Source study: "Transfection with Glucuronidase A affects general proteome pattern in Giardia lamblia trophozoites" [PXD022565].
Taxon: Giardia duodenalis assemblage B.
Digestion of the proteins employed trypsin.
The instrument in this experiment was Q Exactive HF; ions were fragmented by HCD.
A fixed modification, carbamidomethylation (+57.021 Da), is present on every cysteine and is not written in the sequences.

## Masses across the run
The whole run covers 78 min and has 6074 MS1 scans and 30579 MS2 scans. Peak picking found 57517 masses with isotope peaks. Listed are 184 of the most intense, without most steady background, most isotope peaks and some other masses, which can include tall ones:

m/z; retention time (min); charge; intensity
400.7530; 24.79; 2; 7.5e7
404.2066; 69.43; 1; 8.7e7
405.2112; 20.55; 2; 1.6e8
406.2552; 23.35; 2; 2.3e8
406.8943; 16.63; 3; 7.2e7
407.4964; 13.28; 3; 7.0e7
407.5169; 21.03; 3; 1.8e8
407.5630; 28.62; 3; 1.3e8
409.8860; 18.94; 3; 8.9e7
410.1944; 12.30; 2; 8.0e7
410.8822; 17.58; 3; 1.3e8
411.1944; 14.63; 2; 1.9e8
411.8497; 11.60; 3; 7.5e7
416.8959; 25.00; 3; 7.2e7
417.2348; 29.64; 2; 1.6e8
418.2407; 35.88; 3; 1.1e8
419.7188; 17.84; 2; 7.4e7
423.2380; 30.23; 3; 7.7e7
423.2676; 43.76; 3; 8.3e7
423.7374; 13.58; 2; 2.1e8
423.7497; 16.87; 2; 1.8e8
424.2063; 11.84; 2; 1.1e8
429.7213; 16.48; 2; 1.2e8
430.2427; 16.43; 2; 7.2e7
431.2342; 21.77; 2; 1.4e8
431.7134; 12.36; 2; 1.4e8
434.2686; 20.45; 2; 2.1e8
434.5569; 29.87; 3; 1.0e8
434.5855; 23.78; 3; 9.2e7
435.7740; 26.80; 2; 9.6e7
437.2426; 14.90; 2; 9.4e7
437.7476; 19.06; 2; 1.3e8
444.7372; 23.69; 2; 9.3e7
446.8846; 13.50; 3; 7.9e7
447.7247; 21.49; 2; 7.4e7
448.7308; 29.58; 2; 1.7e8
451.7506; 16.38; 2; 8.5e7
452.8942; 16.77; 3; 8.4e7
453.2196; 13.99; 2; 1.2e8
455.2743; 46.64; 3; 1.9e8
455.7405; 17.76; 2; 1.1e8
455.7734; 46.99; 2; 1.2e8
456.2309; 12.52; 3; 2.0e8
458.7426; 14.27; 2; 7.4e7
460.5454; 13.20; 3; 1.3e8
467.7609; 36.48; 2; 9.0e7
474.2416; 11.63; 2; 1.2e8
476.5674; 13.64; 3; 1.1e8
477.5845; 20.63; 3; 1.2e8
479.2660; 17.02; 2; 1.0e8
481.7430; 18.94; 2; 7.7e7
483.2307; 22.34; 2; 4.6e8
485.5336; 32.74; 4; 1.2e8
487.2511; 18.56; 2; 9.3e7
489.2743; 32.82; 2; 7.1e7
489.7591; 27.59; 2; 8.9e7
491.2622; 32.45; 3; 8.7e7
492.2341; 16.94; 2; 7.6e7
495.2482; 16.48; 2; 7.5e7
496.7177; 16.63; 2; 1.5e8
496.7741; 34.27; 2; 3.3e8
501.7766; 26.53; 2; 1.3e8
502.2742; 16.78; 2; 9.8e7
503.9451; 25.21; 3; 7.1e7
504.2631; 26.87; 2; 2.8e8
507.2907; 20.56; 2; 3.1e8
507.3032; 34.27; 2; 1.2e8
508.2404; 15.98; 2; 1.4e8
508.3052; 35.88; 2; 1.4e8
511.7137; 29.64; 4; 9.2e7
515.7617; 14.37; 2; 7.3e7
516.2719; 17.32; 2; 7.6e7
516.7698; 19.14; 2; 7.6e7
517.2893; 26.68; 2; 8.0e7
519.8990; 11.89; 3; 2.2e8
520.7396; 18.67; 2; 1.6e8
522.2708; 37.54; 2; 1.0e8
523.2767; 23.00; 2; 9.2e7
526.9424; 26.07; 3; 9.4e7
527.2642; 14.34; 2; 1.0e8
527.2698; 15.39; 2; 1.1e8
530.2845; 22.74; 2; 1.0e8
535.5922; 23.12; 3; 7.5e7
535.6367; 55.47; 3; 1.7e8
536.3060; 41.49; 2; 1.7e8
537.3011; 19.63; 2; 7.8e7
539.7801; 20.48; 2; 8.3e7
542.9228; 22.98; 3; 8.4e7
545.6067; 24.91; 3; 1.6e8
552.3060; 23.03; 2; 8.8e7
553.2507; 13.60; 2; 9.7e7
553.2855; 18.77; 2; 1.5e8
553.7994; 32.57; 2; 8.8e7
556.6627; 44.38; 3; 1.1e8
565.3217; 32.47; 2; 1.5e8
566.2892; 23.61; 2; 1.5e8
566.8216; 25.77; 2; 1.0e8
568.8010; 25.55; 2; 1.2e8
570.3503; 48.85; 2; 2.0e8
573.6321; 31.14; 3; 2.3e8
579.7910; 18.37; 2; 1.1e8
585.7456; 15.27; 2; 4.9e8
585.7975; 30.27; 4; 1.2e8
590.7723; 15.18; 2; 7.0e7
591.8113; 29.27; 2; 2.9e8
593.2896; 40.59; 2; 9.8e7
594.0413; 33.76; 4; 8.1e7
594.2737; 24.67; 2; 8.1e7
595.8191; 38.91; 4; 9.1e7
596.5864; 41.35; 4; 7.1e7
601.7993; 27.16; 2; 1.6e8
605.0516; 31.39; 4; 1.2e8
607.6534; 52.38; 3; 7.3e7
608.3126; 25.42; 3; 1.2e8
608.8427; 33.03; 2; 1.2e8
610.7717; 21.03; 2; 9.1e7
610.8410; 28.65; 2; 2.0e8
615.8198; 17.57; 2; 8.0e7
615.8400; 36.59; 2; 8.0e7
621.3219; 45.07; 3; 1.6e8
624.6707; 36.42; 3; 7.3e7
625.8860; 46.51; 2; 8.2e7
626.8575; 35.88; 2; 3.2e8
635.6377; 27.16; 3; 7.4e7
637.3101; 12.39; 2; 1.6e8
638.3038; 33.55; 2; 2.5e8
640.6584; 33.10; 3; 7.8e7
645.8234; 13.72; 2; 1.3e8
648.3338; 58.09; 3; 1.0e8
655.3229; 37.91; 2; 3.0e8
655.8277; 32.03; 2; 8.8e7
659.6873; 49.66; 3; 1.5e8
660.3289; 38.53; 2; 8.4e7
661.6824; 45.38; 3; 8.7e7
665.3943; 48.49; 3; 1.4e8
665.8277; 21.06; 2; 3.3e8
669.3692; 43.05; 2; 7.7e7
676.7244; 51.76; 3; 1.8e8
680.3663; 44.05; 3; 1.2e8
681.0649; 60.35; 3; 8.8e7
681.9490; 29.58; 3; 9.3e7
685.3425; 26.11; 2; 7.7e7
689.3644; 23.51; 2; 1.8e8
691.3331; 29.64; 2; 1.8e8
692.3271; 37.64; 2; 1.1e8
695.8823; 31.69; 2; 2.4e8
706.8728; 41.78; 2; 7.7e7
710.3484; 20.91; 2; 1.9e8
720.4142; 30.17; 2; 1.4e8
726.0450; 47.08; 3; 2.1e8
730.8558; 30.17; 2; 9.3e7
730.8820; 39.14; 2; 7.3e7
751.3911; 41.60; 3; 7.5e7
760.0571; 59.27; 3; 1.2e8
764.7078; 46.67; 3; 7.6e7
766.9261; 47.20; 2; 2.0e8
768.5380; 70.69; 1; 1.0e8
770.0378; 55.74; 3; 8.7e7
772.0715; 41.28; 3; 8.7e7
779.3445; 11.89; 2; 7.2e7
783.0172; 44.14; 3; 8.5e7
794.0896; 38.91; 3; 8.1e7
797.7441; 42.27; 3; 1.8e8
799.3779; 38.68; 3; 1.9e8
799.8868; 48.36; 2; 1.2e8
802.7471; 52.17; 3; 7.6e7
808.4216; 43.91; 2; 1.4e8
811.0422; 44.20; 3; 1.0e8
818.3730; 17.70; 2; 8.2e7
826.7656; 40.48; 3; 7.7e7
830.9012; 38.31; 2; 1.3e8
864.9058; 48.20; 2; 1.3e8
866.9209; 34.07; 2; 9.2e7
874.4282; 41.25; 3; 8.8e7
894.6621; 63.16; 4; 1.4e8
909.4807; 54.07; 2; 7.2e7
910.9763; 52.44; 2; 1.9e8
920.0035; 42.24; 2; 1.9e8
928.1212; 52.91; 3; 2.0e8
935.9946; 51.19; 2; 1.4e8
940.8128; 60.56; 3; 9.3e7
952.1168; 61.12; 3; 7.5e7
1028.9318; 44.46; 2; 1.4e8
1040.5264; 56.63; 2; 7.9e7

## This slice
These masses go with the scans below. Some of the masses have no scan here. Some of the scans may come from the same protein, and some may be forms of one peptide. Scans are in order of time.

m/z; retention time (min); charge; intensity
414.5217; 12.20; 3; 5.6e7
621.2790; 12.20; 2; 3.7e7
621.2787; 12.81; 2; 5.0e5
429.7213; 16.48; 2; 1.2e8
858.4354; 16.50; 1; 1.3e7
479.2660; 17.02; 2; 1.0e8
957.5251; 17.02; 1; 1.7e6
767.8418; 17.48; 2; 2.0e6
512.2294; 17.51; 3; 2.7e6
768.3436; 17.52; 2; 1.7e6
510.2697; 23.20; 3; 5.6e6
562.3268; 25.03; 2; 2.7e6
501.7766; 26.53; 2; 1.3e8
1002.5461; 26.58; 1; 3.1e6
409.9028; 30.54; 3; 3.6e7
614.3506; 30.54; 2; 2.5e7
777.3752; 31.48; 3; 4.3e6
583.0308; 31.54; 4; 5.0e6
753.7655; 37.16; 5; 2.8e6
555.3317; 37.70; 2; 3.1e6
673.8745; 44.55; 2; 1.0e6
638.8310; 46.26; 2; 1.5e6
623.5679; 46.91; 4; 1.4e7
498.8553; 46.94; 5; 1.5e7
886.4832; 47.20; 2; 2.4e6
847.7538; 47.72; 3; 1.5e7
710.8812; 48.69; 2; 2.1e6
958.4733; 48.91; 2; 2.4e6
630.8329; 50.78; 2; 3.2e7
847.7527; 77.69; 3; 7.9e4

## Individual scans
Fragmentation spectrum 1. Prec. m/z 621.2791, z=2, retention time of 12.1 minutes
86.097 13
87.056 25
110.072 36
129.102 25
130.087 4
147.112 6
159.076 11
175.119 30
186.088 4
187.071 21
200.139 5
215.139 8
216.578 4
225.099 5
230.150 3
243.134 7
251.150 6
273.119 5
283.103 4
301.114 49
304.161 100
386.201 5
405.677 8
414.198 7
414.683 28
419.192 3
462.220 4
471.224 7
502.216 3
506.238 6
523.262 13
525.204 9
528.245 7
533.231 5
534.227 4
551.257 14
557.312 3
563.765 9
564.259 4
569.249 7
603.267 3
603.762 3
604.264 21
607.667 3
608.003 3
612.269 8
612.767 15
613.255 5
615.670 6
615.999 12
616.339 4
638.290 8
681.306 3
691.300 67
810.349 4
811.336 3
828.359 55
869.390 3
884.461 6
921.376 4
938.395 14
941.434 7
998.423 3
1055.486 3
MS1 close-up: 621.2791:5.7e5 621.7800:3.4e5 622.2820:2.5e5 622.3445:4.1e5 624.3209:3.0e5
Peptide matches:
#1 DANLHSANDER: 99%
Peaks accounted for: 304.161 [y_2], 691.300 [y_6], 828.359 [y_7], 301.114 [b_3], 110.072 [H immonium], 175.119 [y_1], 414.683 [y_7^2], 87.056 [N immonium], 604.264 [y_5], 187.071 [b_2], 612.767 [precursor-NH3^2], 938.395 [b_9], 551.257 [b_5], 523.262 [a_5], 86.097 [L/I immonium], 159.076 [a_2], 563.765 [y_10^2], 612.269 [precursor-H2O^2], 638.290 [b_6], 405.677 [y_7-H2O^2], 941.434 [y_8], 471.224 [y_8^2], 528.245 [y_9^2], 414.198 [b_4], 251.150 [internal LH], 533.231 [y_4], 386.201 [a_4], 225.099 [internal HS], 273.119 [a_3], 810.349 [y_7-H2O], 283.103 [b_3-H2O], 186.088 [internal AN], 534.227 [b_10^2], 462.220 [y_8-H2O^2], 921.376 [b_9-NH3], 811.336 [y_7-NH3], 419.192 [y_3], 1055.486 [y_9]

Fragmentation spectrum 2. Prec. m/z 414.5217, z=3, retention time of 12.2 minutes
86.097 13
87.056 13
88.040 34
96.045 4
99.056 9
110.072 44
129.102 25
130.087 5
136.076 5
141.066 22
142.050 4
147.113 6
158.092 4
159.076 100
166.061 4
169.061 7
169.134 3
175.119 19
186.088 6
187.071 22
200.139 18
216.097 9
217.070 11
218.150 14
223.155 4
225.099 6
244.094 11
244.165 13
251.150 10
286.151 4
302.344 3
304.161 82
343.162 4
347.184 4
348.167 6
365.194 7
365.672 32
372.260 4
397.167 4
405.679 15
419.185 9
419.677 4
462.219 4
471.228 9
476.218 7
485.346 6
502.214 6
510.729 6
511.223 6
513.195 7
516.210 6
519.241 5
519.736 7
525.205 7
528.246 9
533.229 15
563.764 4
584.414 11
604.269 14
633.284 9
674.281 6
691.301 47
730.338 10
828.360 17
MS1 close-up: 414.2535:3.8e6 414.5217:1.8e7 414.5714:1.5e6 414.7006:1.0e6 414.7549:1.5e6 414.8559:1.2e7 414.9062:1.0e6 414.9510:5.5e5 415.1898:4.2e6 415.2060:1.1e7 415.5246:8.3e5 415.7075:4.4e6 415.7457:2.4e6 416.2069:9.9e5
The same neutral mass as scan 1, at another charge and at about the same time. The peaks in common include that scan's y_3, y_4, y_5, y_6, y_7, y_8^2, y_9^2 and y_10^2.
Peptide matches:
#1 DANLHSANDER: 99%
Peaks accounted for: 159.076 [a_2], 304.161 [y_2], 691.301 [y_6], 110.072 [H immonium], 88.040 [a_1], 187.071 [b_2], 175.119 [y_1], 828.360 [y_7], 533.229 [y_4], 405.679 [y_7-H2O^2], 604.269 [y_5], 86.097 [L/I immonium], 87.056 [N immonium], 251.150 [internal LH], 419.185 [y_3], 528.246 [y_9^2], 471.228 [y_8^2], 169.061 [b_2-H2O], 519.736 [y_9-NH3^2], 365.194 [internal NLH], 225.099 [internal HS], 516.210 [y_4-NH3], 186.088 [internal AN], 674.281 [y_6-NH3], 519.241 [y_9-H2O^2], 462.219 [y_8-H2O^2], 286.151 [y_2-H2O], 223.155 [internal LH-CO], 158.092 [y_1-NH3], 563.764 [y_10^2], 397.167 [b_4-NH3]

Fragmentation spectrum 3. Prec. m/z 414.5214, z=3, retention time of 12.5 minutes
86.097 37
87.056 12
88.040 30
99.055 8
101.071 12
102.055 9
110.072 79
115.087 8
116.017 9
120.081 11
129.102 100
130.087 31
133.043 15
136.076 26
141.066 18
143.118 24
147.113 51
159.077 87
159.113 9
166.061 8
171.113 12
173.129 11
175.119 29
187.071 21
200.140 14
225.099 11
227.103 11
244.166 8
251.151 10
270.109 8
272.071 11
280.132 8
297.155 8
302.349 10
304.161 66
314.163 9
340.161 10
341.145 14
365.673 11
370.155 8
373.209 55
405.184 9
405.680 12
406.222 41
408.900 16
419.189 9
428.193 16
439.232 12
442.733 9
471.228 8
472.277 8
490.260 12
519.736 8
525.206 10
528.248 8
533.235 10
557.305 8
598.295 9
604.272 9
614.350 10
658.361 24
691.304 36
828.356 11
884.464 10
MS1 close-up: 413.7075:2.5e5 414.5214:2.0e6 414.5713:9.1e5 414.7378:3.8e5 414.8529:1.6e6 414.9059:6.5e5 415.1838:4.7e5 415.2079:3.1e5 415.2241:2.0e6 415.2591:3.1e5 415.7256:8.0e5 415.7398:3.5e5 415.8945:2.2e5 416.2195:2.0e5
Same precursor as scan 2 and at about the same time. Recurring here: that scan's y_2, y_3, y_4, y_5, y_6, y_7, y_8^2 and y_9^2.
Peptide matches:
#1 DANLHSANDER: 99%
Peaks accounted for: 159.077 [a_2], 110.072 [H immonium], 304.161 [y_2], 86.097 [L/I immonium], 691.304 [y_6], 88.040 [a_1], 175.119 [y_1], 187.071 [b_2], 87.056 [N immonium], 405.680 [y_7-H2O^2], 828.356 [y_7], 533.235 [y_4], 102.055 [E immonium], 604.272 [y_5], 419.189 [y_3], 519.736 [y_9-NH3^2], 528.248 [y_9^2], 471.228 [y_8^2]

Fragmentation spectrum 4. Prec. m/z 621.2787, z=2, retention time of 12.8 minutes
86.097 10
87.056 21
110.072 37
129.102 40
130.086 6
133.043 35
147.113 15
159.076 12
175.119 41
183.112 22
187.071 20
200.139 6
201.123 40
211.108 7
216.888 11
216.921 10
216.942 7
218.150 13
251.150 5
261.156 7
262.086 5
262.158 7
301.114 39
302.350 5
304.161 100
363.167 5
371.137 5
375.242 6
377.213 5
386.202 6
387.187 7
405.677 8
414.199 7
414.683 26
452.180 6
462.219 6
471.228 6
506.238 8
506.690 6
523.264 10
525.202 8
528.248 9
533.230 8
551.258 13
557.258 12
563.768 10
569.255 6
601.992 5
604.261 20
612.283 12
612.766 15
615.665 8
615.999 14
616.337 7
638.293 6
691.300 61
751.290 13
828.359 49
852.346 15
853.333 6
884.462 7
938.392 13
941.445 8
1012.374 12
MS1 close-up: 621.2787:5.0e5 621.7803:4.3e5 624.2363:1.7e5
Same neutral mass as scan 2, at another charge. Recurring here: that scan's y_2, y_4, y_5, y_6, y_7, y_8^2, y_9^2 and y_10^2.
Peptide matches:
#1 DANLHSANDER: 99%
Peaks accounted for: 304.161 [y_2], 691.300 [y_6], 828.359 [y_7], 175.119 [y_1], 301.114 [b_3], 110.072 [H immonium], 414.683 [y_7^2], 87.056 [N immonium], 604.261 [y_5], 187.071 [b_2], 612.766 [precursor-NH3^2], 938.392 [b_9], 551.258 [b_5], 159.076 [a_2], 563.768 [y_10^2], 523.264 [a_5], 86.097 [L/I immonium], 528.248 [y_9^2], 941.445 [y_8], 405.677 [y_7-H2O^2], 533.230 [y_4], 414.199 [b_4], 386.202 [a_4], 638.293 [b_6], 462.219 [y_8-H2O^2], 471.228 [y_8^2], 251.150 [internal LH]

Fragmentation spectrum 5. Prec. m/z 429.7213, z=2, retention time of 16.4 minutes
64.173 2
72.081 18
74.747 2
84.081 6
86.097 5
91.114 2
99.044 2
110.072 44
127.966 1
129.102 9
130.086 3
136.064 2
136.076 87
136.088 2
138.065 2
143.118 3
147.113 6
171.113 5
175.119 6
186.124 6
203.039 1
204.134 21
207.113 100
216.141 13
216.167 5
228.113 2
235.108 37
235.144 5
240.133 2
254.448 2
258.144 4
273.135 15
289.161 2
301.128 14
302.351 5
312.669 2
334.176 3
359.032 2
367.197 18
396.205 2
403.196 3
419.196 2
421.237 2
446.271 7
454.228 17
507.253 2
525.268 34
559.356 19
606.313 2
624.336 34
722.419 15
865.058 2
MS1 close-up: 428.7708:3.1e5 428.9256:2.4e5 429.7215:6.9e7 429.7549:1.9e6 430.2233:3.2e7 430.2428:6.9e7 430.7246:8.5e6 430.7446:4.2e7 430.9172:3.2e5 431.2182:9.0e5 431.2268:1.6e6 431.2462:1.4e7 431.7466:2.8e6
Peptide matches:
#1 AYVASYGK: 99%
From: Putative annexin repeat protein (QR46_3708, A0A132NQN7)
Peaks accounted for: 207.113 [a_2], 136.076 [Y immonium], 235.108 [b_2], 624.336 [y_6], 525.268 [y_5], 204.134 [y_2], 367.197 [y_3], 72.081 [V immonium], 454.228 [y_4], 129.102 [y_1-H2O], 147.113 [y_1], 84.081 [K-NH3 immonium], 186.124 [y_2-H2O], 171.113 [internal VA], 258.144 [internal VAS], 334.176 [b_3], 130.086 [y_1-NH3], 143.118 [internal VA-CO], 240.133 [internal VAS-H2O], 507.253 [y_5-H2O], 312.669 [y_6^2]

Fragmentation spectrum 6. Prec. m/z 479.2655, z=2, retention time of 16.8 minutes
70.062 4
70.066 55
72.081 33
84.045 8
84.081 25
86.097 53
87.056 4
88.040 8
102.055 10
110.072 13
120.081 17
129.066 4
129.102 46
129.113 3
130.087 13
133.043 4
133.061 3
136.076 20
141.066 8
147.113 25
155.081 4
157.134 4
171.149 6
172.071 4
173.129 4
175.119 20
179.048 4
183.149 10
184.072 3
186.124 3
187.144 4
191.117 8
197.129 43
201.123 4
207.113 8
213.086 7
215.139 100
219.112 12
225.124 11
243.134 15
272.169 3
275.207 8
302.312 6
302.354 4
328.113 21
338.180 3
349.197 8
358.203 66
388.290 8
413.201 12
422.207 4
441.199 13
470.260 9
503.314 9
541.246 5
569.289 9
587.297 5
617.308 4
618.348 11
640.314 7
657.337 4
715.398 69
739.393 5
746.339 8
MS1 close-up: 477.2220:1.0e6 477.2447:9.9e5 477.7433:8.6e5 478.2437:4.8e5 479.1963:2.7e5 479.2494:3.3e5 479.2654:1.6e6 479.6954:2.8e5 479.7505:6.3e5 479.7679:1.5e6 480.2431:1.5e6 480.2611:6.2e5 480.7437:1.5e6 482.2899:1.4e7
Peptide matches:
#1 ELPDDIKK: 99%
From: Putative annexin repeat protein (QR46_3708, A0A132NQN7)
Peaks accounted for: 215.139 [a_2], 715.398 [y_6], 358.203 [y_6^2], 70.066 [P immonium], 86.097 [L/I immonium], 129.102 [y_1-H2O], 147.113 [y_1], 84.081 [K-NH3 immonium], 328.113 [internal PDD], 243.134 [b_2], 130.087 [y_1-NH3], 441.199 [internal LPDD], 618.348 [y_5], 225.124 [b_2-H2O], 102.055 [a_1], 470.260 [precursor-H2O^2], 503.314 [y_4], 569.289 [internal PDDIK], 88.040 [D immonium], 275.207 [y_2], 84.045 [E-H2O immonium], 349.197 [y_6-H2O^2], 388.290 [y_3], 213.086 [internal PD]

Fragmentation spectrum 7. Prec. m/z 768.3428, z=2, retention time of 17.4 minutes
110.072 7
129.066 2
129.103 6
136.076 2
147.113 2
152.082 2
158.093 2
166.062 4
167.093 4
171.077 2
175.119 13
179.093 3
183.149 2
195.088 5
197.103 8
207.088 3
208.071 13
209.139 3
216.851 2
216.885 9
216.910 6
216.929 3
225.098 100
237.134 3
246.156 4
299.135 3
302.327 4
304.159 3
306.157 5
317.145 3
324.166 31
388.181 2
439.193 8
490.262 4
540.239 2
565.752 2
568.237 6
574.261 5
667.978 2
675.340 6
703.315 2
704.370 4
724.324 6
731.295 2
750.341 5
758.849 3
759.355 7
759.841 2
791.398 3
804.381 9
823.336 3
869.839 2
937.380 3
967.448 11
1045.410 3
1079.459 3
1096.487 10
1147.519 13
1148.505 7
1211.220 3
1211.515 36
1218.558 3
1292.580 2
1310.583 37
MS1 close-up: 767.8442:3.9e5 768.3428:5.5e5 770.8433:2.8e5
Peptide matches:
#1 SHVDEYENASVER picked at isotope +1: 99%
Peaks accounted for: 225.098 [b_2], 1310.583 [y_11], 1211.515 [y_10], 324.166 [b_3], 175.119 [y_1], 967.448 [y_8], 1096.487 [y_9], 804.381 [y_7], 439.193 [b_4], 197.103 [a_2], 110.072 [H immonium], 724.324 [y_12^2], 675.340 [y_6], 568.237 [b_5], 306.157 [b_3-H2O], 490.262 [y_4], 209.139 [internal HV-CO], 207.088 [b_2-H2O], 1079.459 [y_9-NH3], 304.159 [y_2], 1045.410 [b_9], 237.134 [internal HV], 136.076 [Y immonium], 1292.580 [y_11-H2O], 731.295 [b_6], 158.093 [y_1-NH3], 540.239 [y_9-NH3^2]

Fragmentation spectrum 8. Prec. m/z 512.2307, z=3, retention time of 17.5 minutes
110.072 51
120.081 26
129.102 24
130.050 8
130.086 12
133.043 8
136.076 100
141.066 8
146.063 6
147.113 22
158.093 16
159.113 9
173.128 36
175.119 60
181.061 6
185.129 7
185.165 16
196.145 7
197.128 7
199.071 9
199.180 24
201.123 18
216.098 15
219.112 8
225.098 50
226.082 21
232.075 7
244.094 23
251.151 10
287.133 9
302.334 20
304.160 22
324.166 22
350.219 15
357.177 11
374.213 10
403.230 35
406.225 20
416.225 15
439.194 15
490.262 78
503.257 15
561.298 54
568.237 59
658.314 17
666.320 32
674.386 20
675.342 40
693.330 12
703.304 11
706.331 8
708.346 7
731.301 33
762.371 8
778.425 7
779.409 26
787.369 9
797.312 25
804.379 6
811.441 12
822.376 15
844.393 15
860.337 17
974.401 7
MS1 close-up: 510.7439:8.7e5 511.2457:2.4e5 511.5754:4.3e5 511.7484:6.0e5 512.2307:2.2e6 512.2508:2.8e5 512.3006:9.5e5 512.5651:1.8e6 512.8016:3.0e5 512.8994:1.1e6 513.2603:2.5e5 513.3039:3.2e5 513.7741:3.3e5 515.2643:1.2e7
Peptide matches:
#1 SHVDEYENASVER: 99%
Peaks accounted for: 136.076 [Y immonium], 490.262 [y_4], 175.119 [y_1], 568.237 [b_5], 561.298 [y_5], 110.072 [H immonium], 225.098 [b_2], 675.342 [y_6], 403.230 [y_3], 731.301 [b_6], 244.094 [internal EN], 324.166 [b_3], 304.160 [y_2], 226.082 [internal EN-H2O], 860.337 [b_7], 658.314 [y_6-NH3], 158.093 [y_1-NH3], 439.194 [b_4], 216.098 [internal EN-CO], 703.304 [a_6], 787.369 [y_7-NH3], 287.133 [y_2-NH3], 804.379 [y_7]

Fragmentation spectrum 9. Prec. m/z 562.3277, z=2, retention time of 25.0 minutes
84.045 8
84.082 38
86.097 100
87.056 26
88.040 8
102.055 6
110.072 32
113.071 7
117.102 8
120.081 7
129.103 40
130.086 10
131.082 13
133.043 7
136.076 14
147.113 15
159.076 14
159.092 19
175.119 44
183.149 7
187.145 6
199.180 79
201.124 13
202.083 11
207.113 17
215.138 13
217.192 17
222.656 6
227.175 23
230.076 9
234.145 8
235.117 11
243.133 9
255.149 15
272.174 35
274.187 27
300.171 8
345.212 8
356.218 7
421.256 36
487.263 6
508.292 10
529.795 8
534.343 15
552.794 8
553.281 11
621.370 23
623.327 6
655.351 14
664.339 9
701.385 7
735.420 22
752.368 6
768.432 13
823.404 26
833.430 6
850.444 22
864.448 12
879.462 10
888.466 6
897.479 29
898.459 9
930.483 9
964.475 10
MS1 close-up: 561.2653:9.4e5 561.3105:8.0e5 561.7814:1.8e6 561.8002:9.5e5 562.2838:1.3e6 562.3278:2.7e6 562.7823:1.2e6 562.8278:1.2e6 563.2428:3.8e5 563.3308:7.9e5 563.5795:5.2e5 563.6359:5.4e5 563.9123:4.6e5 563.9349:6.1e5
Peptide matches:
#1 LIELGNHISK: 99%
Peaks accounted for: 86.097 [L/I immonium], 199.180 [a_2], 129.103 [y_1-H2O], 84.082 [K-NH3 immonium], 110.072 [H immonium], 897.479 [y_8], 87.056 [N immonium], 227.175 [b_2], 147.113 [y_1], 655.351 [y_6], 768.432 [y_7], 879.462 [y_8-H2O], 130.086 [y_1-NH3], 234.145 [y_2], 84.045 [E-H2O immonium], 356.218 [b_3], 102.055 [E immonium]

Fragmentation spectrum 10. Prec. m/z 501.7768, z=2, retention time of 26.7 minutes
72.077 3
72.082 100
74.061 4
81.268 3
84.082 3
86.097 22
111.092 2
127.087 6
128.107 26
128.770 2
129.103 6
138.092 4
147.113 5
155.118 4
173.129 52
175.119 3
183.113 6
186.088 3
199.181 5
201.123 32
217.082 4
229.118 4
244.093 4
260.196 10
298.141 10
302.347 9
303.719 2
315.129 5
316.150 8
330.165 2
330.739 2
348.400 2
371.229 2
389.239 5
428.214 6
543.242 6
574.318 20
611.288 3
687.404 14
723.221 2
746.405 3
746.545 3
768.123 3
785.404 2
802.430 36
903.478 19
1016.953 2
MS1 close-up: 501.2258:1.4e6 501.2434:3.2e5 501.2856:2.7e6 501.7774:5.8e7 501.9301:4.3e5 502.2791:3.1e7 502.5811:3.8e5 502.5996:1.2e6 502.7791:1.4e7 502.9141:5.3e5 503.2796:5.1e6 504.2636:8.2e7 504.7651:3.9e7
Peptide matches:
#1 VTDIANELK: 99%
From: Putative annexin repeat protein (QR46_3708, A0A132NQN7)
Peaks accounted for: 72.082 [V immonium], 173.129 [a_2], 802.430 [y_7], 201.123 [b_2], 86.097 [L/I immonium], 574.318 [y_5], 903.478 [y_8], 687.404 [y_6], 260.196 [y_2], 298.141 [b_3-H2O], 316.150 [b_3], 183.113 [b_2-H2O], 428.214 [internal IANE], 129.103 [y_1-H2O], 315.129 [internal ANE], 147.113 [y_1], 389.239 [y_3], 217.082 [internal TD], 74.061 [T immonium], 244.093 [internal NE], 229.118 [internal DI], 84.082 [K-NH3 immonium], 186.088 [internal AN], 785.404 [y_7-NH3], 371.229 [y_3-H2O], 330.165 [internal TDI]

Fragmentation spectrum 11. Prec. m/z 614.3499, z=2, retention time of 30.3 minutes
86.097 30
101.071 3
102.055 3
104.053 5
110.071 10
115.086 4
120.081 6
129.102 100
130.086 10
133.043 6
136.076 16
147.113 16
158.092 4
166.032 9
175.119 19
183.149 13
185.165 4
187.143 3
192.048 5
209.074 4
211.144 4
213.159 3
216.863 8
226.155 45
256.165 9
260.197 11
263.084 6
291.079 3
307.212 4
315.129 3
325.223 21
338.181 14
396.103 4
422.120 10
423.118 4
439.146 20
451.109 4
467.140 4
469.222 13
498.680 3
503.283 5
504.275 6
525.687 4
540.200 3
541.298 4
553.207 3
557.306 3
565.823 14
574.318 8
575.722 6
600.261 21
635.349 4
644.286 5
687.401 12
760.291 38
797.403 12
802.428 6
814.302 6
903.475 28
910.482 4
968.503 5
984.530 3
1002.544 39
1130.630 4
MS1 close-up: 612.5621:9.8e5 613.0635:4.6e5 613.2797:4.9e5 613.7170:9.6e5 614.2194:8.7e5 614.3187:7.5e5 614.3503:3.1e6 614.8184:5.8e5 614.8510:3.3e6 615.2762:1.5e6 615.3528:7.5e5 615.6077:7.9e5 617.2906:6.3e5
Compared with scan 10, the neutral mass is about 225.15 Da heavier. Shared peaks include scan 10's y_1, y_2, y_5, y_6, y_7 and y_8. Shifted by that mass: scan 10's b_3 to 541.298 (b_5 here).
Peptide matches:
#1 PKVTDIANELK: 99%
From: Putative annexin repeat protein (QR46_3708, A0A132NQN7)
Peaks accounted for: 129.102 [y_1-H2O], 226.155 [b_2], 1002.544 [y_9], 86.097 [L/I immonium], 903.475 [y_8], 325.223 [b_3], 147.113 [y_1], 565.823 [y_10^2], 687.401 [y_6], 260.197 [y_2], 130.086 [y_1-NH3], 574.318 [y_5], 802.428 [y_7], 503.283 [y_4], 968.503 [b_9], 1130.630 [y_10], 307.212 [b_3-H2O], 541.298 [b_5], 102.055 [E immonium], 315.129 [internal ANE], 557.306 [y_10-NH3^2], 984.530 [y_9-H2O]

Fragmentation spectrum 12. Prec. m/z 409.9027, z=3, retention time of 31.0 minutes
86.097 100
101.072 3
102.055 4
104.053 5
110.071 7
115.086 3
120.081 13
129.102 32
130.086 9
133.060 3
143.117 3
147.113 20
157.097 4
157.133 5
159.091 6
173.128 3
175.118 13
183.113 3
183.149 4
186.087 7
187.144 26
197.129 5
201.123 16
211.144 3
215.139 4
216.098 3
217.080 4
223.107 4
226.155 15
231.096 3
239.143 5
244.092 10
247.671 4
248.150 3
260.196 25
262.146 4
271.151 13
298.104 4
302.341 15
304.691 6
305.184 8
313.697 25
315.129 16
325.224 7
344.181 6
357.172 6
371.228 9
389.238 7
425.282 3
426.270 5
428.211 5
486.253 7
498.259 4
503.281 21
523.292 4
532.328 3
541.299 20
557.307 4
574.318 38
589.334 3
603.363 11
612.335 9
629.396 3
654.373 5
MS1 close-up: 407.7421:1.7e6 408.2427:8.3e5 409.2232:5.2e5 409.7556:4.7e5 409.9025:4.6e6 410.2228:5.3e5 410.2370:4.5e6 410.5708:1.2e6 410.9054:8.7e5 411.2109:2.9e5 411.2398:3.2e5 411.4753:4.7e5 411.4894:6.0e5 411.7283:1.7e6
Same neutral mass as scan 11, in a different charge state. Shared peaks include that scan's b_2, b_3, b_5, y_1, y_2, y_4 and y_5.
Peptide matches:
#1 PKVTDIANELK: 99%
From: Putative annexin repeat protein (QR46_3708, A0A132NQN7)
Peaks accounted for: 86.097 [L/I immonium], 574.318 [y_5], 129.102 [y_1-H2O], 260.196 [y_2], 503.281 [y_4], 541.299 [b_5], 147.113 [y_1], 315.129 [internal ANE], 201.123 [internal VT], 226.155 [b_2], 271.151 [b_5^2], 244.092 [internal NE], 130.086 [y_1-NH3], 371.228 [y_3-H2O], 186.087 [internal AN], 325.224 [b_3], 389.238 [y_3], 486.253 [y_4-NH3], 654.373 [b_6], 428.211 [internal IANE], 426.270 [b_4], 262.146 [b_5-H2O^2], 217.080 [internal TD], 102.055 [E immonium], 557.307 [y_10-NH3^2], 523.292 [b_5-H2O], 216.098 [internal NE-CO], 183.113 [internal VT-H2O], 173.128 [internal VT-CO]

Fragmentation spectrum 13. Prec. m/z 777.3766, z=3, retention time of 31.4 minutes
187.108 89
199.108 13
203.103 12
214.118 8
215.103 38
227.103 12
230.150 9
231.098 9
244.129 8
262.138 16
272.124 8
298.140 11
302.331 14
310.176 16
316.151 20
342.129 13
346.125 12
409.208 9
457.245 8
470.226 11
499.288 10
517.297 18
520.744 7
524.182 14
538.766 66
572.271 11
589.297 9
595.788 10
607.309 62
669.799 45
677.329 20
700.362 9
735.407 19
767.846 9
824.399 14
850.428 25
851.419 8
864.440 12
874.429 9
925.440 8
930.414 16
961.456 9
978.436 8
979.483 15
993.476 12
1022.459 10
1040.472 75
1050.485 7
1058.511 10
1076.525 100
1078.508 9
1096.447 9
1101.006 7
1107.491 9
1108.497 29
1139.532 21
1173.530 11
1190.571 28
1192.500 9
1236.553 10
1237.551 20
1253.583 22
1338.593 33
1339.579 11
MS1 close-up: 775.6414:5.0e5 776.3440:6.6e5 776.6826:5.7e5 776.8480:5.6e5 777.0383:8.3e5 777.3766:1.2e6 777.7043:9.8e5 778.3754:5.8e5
Peptide matches:
#1 KTTSVCFTDVNPEDKPTFDK picked at isotope +1: 99%
Peaks accounted for: 1076.525 [y_9], 187.108 [internal SV], 1040.472 [b_9], 538.766 [y_9^2], 607.309 [y_5], 215.103 [internal DV], 1190.571 [y_10], 850.428 [y_7], 1253.583 [b_11], 1139.532 [b_10], 316.151 [internal TDV], 1237.551 [b_11-NH3 isotope], 677.329 [b_6], 735.407 [y_6], 517.297 [b_5], 262.138 [y_2], 824.399 [b_7], 524.182 [internal CFTD], 342.129 [internal PED], 199.108 [internal PT], 227.103 [internal PE], 203.103 [internal TT], 470.226 [internal PEDK], 298.140 [internal TDV-H2O], 1022.459 [b_9-H2O], 1236.553 [b_11-NH3], 499.288 [b_5-H2O], 595.788 [y_10^2], 1058.511 [y_9-H2O], 409.208 [y_3], 230.150 [b_2], 961.456 [y_8-H2O], 589.297 [y_5-H2O], 925.440 [b_8], 244.129 [y_2-H2O], 214.118 [internal VN], 520.744 [b_9^2], 1050.485 [y_18^2], 1101.006 [y_19^2]

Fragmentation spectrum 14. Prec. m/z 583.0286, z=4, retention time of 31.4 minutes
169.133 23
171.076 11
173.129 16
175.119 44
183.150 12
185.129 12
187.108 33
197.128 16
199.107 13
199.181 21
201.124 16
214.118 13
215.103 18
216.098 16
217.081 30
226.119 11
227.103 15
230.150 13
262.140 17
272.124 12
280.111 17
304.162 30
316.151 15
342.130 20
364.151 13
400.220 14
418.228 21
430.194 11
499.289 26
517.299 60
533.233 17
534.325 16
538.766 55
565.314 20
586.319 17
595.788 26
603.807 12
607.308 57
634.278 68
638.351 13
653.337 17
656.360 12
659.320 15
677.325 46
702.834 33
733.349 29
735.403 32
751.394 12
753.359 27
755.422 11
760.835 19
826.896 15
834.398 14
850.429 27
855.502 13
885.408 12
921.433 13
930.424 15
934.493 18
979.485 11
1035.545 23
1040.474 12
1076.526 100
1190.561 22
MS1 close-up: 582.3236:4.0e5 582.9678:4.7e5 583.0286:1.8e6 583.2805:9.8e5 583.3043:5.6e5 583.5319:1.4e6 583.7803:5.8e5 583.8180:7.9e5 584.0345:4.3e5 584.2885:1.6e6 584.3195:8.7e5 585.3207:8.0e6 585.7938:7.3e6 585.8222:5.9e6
Peptide matches:
#1 KTTSVCFTDVNPEDKPTFDK: 99%
Peaks accounted for: 1076.526 [y_9], 517.299 [b_5], 607.308 [y_5], 538.766 [y_9^2], 677.325 [b_6], 187.108 [internal SV], 702.834 [y_12^2], 735.403 [y_6], 217.081 [internal TD], 304.162 [y_5^2], 753.359 [y_13^2], 850.429 [y_7], 595.788 [y_10^2], 499.289 [b_5-H2O], 1190.561 [y_10], 418.228 [b_4], 342.130 [internal PED], 215.103 [internal DV], 262.140 [y_2], 227.103 [internal PE], 316.151 [internal TDV], 659.320 [b_6-H2O], 826.896 [y_14^2], 400.220 [b_4-H2O], 364.151 [internal FTD], 230.150 [b_2], 214.118 [internal VN], 199.107 [internal PT], 1040.474 [b_9], 430.194 [internal TDVN]

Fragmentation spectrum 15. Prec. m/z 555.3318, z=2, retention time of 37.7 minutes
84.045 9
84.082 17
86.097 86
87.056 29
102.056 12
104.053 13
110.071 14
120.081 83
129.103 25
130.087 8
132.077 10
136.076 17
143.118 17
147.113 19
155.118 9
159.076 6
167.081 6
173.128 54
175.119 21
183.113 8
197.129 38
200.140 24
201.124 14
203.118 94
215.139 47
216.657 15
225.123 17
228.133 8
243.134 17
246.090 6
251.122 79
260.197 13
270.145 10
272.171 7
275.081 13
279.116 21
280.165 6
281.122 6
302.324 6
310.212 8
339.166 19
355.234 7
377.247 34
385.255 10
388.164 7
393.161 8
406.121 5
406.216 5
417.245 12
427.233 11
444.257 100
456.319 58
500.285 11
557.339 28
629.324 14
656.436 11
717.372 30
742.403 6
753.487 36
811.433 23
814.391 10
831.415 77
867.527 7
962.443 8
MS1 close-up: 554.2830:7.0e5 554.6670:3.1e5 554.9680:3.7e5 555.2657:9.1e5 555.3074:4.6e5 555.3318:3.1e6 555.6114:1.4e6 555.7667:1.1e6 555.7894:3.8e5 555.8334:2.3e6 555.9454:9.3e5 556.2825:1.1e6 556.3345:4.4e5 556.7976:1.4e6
Peptide matches:
#1 ELNPSIPVLK: 99%
Peaks accounted for: 86.097 [L/I immonium], 456.319 [y_4], 215.139 [a_2], 753.487 [y_7], 377.247 [y_7^2], 87.056 [N immonium], 129.103 [y_1-H2O], 147.113 [y_1], 339.166 [b_3-H2O], 225.123 [b_2-H2O], 84.082 [K-NH3 immonium], 243.134 [b_2], 260.197 [y_2], 102.056 [a_1], 656.436 [y_6], 84.045 [E-H2O immonium], 130.087 [y_1-NH3], 310.212 [internal IPV], 867.527 [y_8]

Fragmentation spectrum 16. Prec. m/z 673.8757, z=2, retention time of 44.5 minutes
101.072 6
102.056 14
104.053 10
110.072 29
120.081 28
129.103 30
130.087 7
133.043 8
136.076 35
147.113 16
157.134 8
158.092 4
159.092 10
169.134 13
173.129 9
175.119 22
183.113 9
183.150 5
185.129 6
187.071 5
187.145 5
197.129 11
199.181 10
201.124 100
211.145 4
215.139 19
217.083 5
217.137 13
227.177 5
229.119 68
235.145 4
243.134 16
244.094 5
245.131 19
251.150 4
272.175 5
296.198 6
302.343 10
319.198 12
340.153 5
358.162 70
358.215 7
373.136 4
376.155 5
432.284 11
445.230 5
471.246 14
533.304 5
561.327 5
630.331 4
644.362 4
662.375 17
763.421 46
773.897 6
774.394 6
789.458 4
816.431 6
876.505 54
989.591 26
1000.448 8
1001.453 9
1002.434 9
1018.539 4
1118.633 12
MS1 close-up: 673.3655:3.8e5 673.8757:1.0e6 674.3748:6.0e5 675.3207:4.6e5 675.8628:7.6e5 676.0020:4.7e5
Peptide matches:
#1 DLEIITTELTAK: 99%
Peaks accounted for: 201.124 [a_2], 358.162 [b_3], 229.119 [b_2], 876.505 [y_8], 763.421 [y_7], 129.103 [y_1-H2O], 989.591 [y_9], 215.139 [internal IT], 662.375 [y_6], 243.134 [internal LE], 147.113 [y_1], 102.056 [E immonium], 471.246 [b_4], 319.198 [y_3], 1118.633 [y_10], 432.284 [y_4], 197.129 [internal IT-H2O], 199.181 [internal II-CO], 130.087 [y_1-NH3], 227.177 [internal II], 561.327 [y_5], 340.153 [b_3-H2O], 445.230 [internal ITTE], 187.145 [internal IT-CO], 644.362 [y_6-H2O]

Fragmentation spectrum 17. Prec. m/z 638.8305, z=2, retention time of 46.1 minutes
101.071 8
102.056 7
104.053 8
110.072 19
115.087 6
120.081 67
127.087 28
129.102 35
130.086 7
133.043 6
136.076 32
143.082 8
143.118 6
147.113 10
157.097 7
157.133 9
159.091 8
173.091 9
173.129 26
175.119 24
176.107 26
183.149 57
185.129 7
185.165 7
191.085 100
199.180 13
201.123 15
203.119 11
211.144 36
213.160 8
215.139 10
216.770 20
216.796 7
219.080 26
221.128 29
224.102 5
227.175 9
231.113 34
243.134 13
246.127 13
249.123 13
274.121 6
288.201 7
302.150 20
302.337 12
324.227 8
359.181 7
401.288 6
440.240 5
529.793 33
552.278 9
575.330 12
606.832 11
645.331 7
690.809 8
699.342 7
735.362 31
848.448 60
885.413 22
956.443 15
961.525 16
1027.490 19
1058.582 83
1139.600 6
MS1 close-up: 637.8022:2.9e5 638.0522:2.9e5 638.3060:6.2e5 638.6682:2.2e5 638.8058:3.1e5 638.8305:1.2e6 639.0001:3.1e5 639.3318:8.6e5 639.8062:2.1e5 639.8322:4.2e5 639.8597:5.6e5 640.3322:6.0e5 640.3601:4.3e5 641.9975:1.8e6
Peptide matches:
#1 M(+15.99)APILCTLWR: 99%
From: a variant or close relative of Putative annexin repeat protein (QR46_3708, A0A132NQN7)
Peaks accounted for: 191.085 [a_2], 1058.582 [y_8], 848.448 [y_6], 529.793 [y_8^2], 735.362 [y_5], 219.080 [b_2], 175.119 [y_1], 961.525 [y_7], 575.330 [y_4], 606.832 [precursor-CH4SO^2], 324.227 [internal PIL], 159.091 [W immonium], 104.053 [M immonium], 359.181 [y_5-H2O^2], 133.043 [C(cam) immonium]

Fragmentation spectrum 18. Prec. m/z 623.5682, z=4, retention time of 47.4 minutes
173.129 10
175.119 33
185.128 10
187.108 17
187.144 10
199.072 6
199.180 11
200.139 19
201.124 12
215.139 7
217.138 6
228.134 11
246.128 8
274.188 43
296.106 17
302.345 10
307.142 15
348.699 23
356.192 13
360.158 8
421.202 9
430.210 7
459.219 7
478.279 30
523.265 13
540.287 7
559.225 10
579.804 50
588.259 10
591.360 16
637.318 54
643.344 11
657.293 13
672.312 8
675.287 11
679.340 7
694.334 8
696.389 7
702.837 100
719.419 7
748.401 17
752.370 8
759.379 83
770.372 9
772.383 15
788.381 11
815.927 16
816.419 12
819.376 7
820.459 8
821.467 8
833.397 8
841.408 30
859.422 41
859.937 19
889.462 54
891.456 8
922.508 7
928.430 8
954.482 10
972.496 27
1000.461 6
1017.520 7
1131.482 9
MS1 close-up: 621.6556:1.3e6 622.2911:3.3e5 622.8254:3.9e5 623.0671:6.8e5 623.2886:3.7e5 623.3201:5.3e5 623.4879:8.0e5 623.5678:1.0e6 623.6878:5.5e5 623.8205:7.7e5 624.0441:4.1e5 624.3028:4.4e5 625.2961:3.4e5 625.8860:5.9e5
Peptide matches:
#1 ALKGGSEESLLMDLFSDRHEVR picked at isotope +2: 99%
From: Putative annexin repeat protein (QR46_3708, A0A132NQN7)
Peaks accounted for: 702.837 [y_11^2], 759.379 [y_12^2], 637.318 [y_10^2], 579.804 [y_9^2], 274.188 [y_2], 859.422 [b_9], 175.119 [y_1], 841.408 [b_9-H2O], 972.496 [b_10], 348.699 [y_5^2], 815.927 [y_13^2], 772.383 [b_8], 523.265 [y_8^2], 201.124 [internal SL], 643.344 [b_7], 173.129 [internal SL-CO], 954.482 [b_10-H2O], 185.128 [b_2], 421.202 [b_9-H2O^2], 360.158 [internal LMD], 430.210 [b_9^2], 696.389 [y_5], 540.287 [y_4]

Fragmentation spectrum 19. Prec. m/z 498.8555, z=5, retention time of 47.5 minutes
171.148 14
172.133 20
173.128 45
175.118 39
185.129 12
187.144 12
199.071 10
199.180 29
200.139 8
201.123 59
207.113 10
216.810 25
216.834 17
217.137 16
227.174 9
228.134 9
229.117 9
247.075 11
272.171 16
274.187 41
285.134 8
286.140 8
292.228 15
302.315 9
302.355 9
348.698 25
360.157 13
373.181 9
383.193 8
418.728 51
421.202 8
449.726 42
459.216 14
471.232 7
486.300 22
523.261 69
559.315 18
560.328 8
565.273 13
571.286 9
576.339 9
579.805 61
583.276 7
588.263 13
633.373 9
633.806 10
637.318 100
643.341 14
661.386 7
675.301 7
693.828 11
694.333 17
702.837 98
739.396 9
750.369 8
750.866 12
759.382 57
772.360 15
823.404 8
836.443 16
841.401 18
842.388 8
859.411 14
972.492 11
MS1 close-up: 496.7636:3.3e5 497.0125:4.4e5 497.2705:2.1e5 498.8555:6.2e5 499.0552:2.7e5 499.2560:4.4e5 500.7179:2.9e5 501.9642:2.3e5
Peptide matches:
#1 ALKGGSEESLLMDLFSDRHEVR picked at isotope +1: 99%
From: Putative annexin repeat protein (QR46_3708, A0A132NQN7)
Peaks accounted for: 637.318 [y_10^2], 702.837 [y_11^2], 523.261 [y_8^2], 579.805 [y_9^2], 201.123 [internal SL], 759.382 [y_12^2], 173.128 [internal SL-CO], 449.726 [y_7^2], 274.187 [y_2], 175.118 [y_1], 199.180 [internal LL-CO], 348.698 [y_5^2], 841.401 [b_9-H2O], 694.333 [y_11-H2O^2 isotope], 859.411 [b_9], 643.341 [b_7], 360.157 [internal LMD], 185.129 [b_2], 750.866 [y_12-NH3^2], 972.492 [b_10], 247.075 [internal MD], 693.828 [y_11-H2O^2], 571.286 [y_9-NH3^2], 229.117 [internal DL], 227.174 [internal LL], 750.369 [y_12-H2O^2], 421.202 [b_9-H2O^2], 842.388 [b_9-NH3]

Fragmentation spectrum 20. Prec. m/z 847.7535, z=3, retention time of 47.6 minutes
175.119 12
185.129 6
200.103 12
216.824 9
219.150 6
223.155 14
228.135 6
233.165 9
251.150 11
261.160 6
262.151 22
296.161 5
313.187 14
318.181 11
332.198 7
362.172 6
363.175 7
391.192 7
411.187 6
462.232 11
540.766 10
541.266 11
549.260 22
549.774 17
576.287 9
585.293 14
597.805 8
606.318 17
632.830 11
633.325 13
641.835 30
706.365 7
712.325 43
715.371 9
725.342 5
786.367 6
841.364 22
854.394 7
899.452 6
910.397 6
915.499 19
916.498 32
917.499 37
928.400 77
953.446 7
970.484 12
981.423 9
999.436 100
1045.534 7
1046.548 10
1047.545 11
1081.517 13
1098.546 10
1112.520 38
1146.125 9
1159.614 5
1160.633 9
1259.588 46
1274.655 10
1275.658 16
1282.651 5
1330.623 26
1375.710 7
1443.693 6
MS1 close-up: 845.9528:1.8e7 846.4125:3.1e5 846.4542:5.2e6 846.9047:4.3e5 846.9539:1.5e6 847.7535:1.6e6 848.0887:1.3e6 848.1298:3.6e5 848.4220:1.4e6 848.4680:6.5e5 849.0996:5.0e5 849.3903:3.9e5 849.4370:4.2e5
Peptide matches:
#1 QAIDAKDEVQIAFIASEYSAESR: 99%
From: Putative annexin repeat protein (QR46_3708, A0A132NQN7)
Peaks accounted for: 999.436 [y_9], 928.400 [y_8], 1259.588 [y_11], 712.325 [y_6], 1112.520 [y_10], 641.835 [b_12^2], 1330.623 [y_12], 841.364 [y_7], 549.260 [y_5], 262.151 [y_2], 606.318 [b_11^2], 549.774 [b_10^2], 313.187 [b_3], 1081.517 [b_10-NH3], 633.325 [b_12-NH3^2], 970.484 [b_9], 200.103 [b_2], 175.119 [y_1], 462.232 [y_4], 541.266 [b_10-NH3^2], 632.830 [b_12-H2O^2], 1098.546 [b_10], 540.766 [b_10-H2O^2], 233.165 [internal FI-CO], 981.423 [y_9-H2O], 715.371 [b_13^2], 597.805 [b_11-NH3^2], 332.198 [internal IAF], 391.192 [y_3], 854.394 [b_8-NH3], 706.365 [b_13-H2O^2], 363.175 [b_7-NH3^2], 411.187 [b_4-NH3], 910.397 [y_8-H2O], 261.160 [internal FI], 185.129 [internal AI], 228.135 [internal VQ], 725.342 [b_7-NH3], 296.161 [b_3-NH3], 1282.651 [b_12]

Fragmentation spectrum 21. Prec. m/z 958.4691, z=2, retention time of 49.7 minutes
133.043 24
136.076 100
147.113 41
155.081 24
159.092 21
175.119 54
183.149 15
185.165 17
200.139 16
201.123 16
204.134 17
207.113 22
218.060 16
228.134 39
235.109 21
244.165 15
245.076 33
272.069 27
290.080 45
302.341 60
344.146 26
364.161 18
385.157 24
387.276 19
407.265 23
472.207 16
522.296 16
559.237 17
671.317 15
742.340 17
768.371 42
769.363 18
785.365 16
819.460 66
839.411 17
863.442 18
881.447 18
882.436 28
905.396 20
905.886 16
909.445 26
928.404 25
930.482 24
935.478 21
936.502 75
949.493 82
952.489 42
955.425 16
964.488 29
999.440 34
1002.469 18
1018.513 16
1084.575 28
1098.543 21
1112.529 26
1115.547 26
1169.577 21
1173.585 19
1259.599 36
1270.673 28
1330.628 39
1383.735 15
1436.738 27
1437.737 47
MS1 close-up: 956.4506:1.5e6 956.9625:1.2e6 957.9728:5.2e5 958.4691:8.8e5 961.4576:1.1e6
Peptide matches:
#1 DEVQIAFIASEYSAESR picked at isotope +1: 90%
From: Putative annexin repeat protein (QR46_3708, A0A132NQN7)
Peaks accounted for: 136.076 [Y immonium], 175.119 [y_1], 1330.628 [y_12], 1259.599 [y_11], 999.440 [y_9], 245.076 [b_2], 1112.529 [y_10], 344.146 [b_3], 928.404 [y_8], 472.207 [b_4]

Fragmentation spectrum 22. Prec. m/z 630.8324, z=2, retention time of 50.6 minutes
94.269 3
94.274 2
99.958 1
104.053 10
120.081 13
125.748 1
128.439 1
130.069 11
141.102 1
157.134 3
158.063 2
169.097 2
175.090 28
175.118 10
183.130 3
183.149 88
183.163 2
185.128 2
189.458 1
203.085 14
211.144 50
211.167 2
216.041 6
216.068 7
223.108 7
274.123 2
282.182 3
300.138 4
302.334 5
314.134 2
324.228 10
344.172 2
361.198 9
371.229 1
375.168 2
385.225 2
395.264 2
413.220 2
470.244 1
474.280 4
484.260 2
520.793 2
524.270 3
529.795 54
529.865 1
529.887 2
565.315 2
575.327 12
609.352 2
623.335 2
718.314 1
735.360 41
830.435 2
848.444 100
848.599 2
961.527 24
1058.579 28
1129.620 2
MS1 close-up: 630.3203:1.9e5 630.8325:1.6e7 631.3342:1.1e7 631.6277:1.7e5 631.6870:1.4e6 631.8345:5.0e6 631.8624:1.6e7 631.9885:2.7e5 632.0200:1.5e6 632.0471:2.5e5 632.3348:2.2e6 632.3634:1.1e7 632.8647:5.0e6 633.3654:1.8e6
Compared with scan 17, the neutral mass is about 16.00 Da lighter. The peaks in common include that scan's y_1, y_4, y_5, y_6, y_7, y_8 and y_8^2. Moved by the same mass: that scan's b_2 to 203.085.
Peptide matches:
#1 MAPILCTLWR: 99%
From: a variant or close relative of Putative annexin repeat protein (QR46_3708, A0A132NQN7)
Peaks accounted for: 848.444 [y_6], 183.149 [internal PI-CO], 529.795 [y_8^2], 211.144 [internal PI], 735.360 [y_5], 175.090 [a_2], 1058.579 [y_8], 961.527 [y_7], 203.085 [b_2], 575.327 [y_4], 324.228 [internal PIL], 175.118 [y_1], 104.053 [M immonium], 361.198 [y_2], 474.280 [y_3], 300.138 [b_3], 282.182 [internal API], 413.220 [b_4], 565.315 [y_9^2], 274.123 [internal LC], 484.260 [internal PILC], 344.172 [y_2-NH3], 169.097 [internal AP], 385.225 [a_4], 375.168 [internal LCT], 830.435 [y_6-H2O], 1129.620 [y_9], 520.793 [y_8-H2O^2], 395.264 [internal APIL], 141.102 [internal AP-CO]

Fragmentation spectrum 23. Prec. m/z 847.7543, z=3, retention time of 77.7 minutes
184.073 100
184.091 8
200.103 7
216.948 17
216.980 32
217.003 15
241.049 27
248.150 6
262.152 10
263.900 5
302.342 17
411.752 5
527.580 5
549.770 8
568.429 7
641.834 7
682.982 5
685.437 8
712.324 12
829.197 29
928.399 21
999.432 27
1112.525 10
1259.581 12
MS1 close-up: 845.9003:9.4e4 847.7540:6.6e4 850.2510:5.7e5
Same precursor as scan 20, but 30 min later. The peaks in common include scan 20's b_10^2, b_12^2, y_2, y_6, y_8, y_9, y_10 and y_11.
Peptide matches:
#1 QAIDAKDEVQIAFIASEYSAESR: 90%
From: Putative annexin repeat protein (QR46_3708, A0A132NQN7)
Peaks accounted for: 999.432 [y_9], 928.399 [y_8], 1259.581 [y_11], 712.324 [y_6], 1112.525 [y_10], 262.152 [y_2], 549.770 [b_10^2], 641.834 [b_12^2], 200.103 [b_2]

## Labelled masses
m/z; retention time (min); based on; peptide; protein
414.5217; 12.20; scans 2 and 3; DANLHSANDER; -
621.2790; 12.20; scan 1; DANLHSANDER; -
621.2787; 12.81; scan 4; DANLHSANDER; -
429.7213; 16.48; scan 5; AYVASYGK; Putative annexin repeat protein (A0A132NQN7)
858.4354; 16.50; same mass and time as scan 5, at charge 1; AYVASYGK; Putative annexin repeat protein (A0A132NQN7)
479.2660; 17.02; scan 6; ELPDDIKK; Putative annexin repeat protein (A0A132NQN7)
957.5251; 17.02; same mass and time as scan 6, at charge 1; ELPDDIKK; Putative annexin repeat protein (A0A132NQN7)
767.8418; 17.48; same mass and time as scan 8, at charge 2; SHVDEYENASVER; -
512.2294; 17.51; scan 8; SHVDEYENASVER; -
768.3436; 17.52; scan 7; SHVDEYENASVER picked at isotope +1; -
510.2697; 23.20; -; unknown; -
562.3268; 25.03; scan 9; LIELGNHISK; -
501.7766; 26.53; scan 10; VTDIANELK; Putative annexin repeat protein (A0A132NQN7)
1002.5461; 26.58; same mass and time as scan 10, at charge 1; VTDIANELK; Putative annexin repeat protein (A0A132NQN7)
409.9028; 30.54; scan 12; PKVTDIANELK; Putative annexin repeat protein (A0A132NQN7)
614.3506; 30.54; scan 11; PKVTDIANELK; Putative annexin repeat protein (A0A132NQN7)
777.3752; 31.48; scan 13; KTTSVCFTDVNPEDKPTFDK picked at isotope +1; -
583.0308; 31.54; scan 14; KTTSVCFTDVNPEDKPTFDK; -
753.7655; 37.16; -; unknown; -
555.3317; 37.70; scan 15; ELNPSIPVLK; -
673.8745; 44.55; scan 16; DLEIITTELTAK; -
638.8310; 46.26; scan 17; M(+15.99)APILCTLWR; a variant or close relative of Putative annexin repeat protein (A0A132NQN7)
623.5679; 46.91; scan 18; ALKGGSEESLLMDLFSDRHEVR picked at isotope +2; Putative annexin repeat protein (A0A132NQN7)
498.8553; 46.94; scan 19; ALKGGSEESLLMDLFSDRHEVR picked at isotope +1; Putative annexin repeat protein (A0A132NQN7)
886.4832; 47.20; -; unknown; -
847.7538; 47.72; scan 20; QAIDAKDEVQIAFIASEYSAESR; Putative annexin repeat protein (A0A132NQN7)
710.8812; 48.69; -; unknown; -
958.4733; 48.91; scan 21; DEVQIAFIASEYSAESR picked at isotope +1; Putative annexin repeat protein (A0A132NQN7)
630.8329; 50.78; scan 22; MAPILCTLWR; a variant or close relative of Putative annexin repeat protein (A0A132NQN7)
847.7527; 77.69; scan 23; QAIDAKDEVQIAFIASEYSAESR; Putative annexin repeat protein (A0A132NQN7)

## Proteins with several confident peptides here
- Scans 5, 6, 10, 11, 12, 17, 18, 19, 20, 21, 22 and 23: 8 peptides of Putative annexin repeat protein (QR46_3708, A0A132NQN7) or of its close relatives.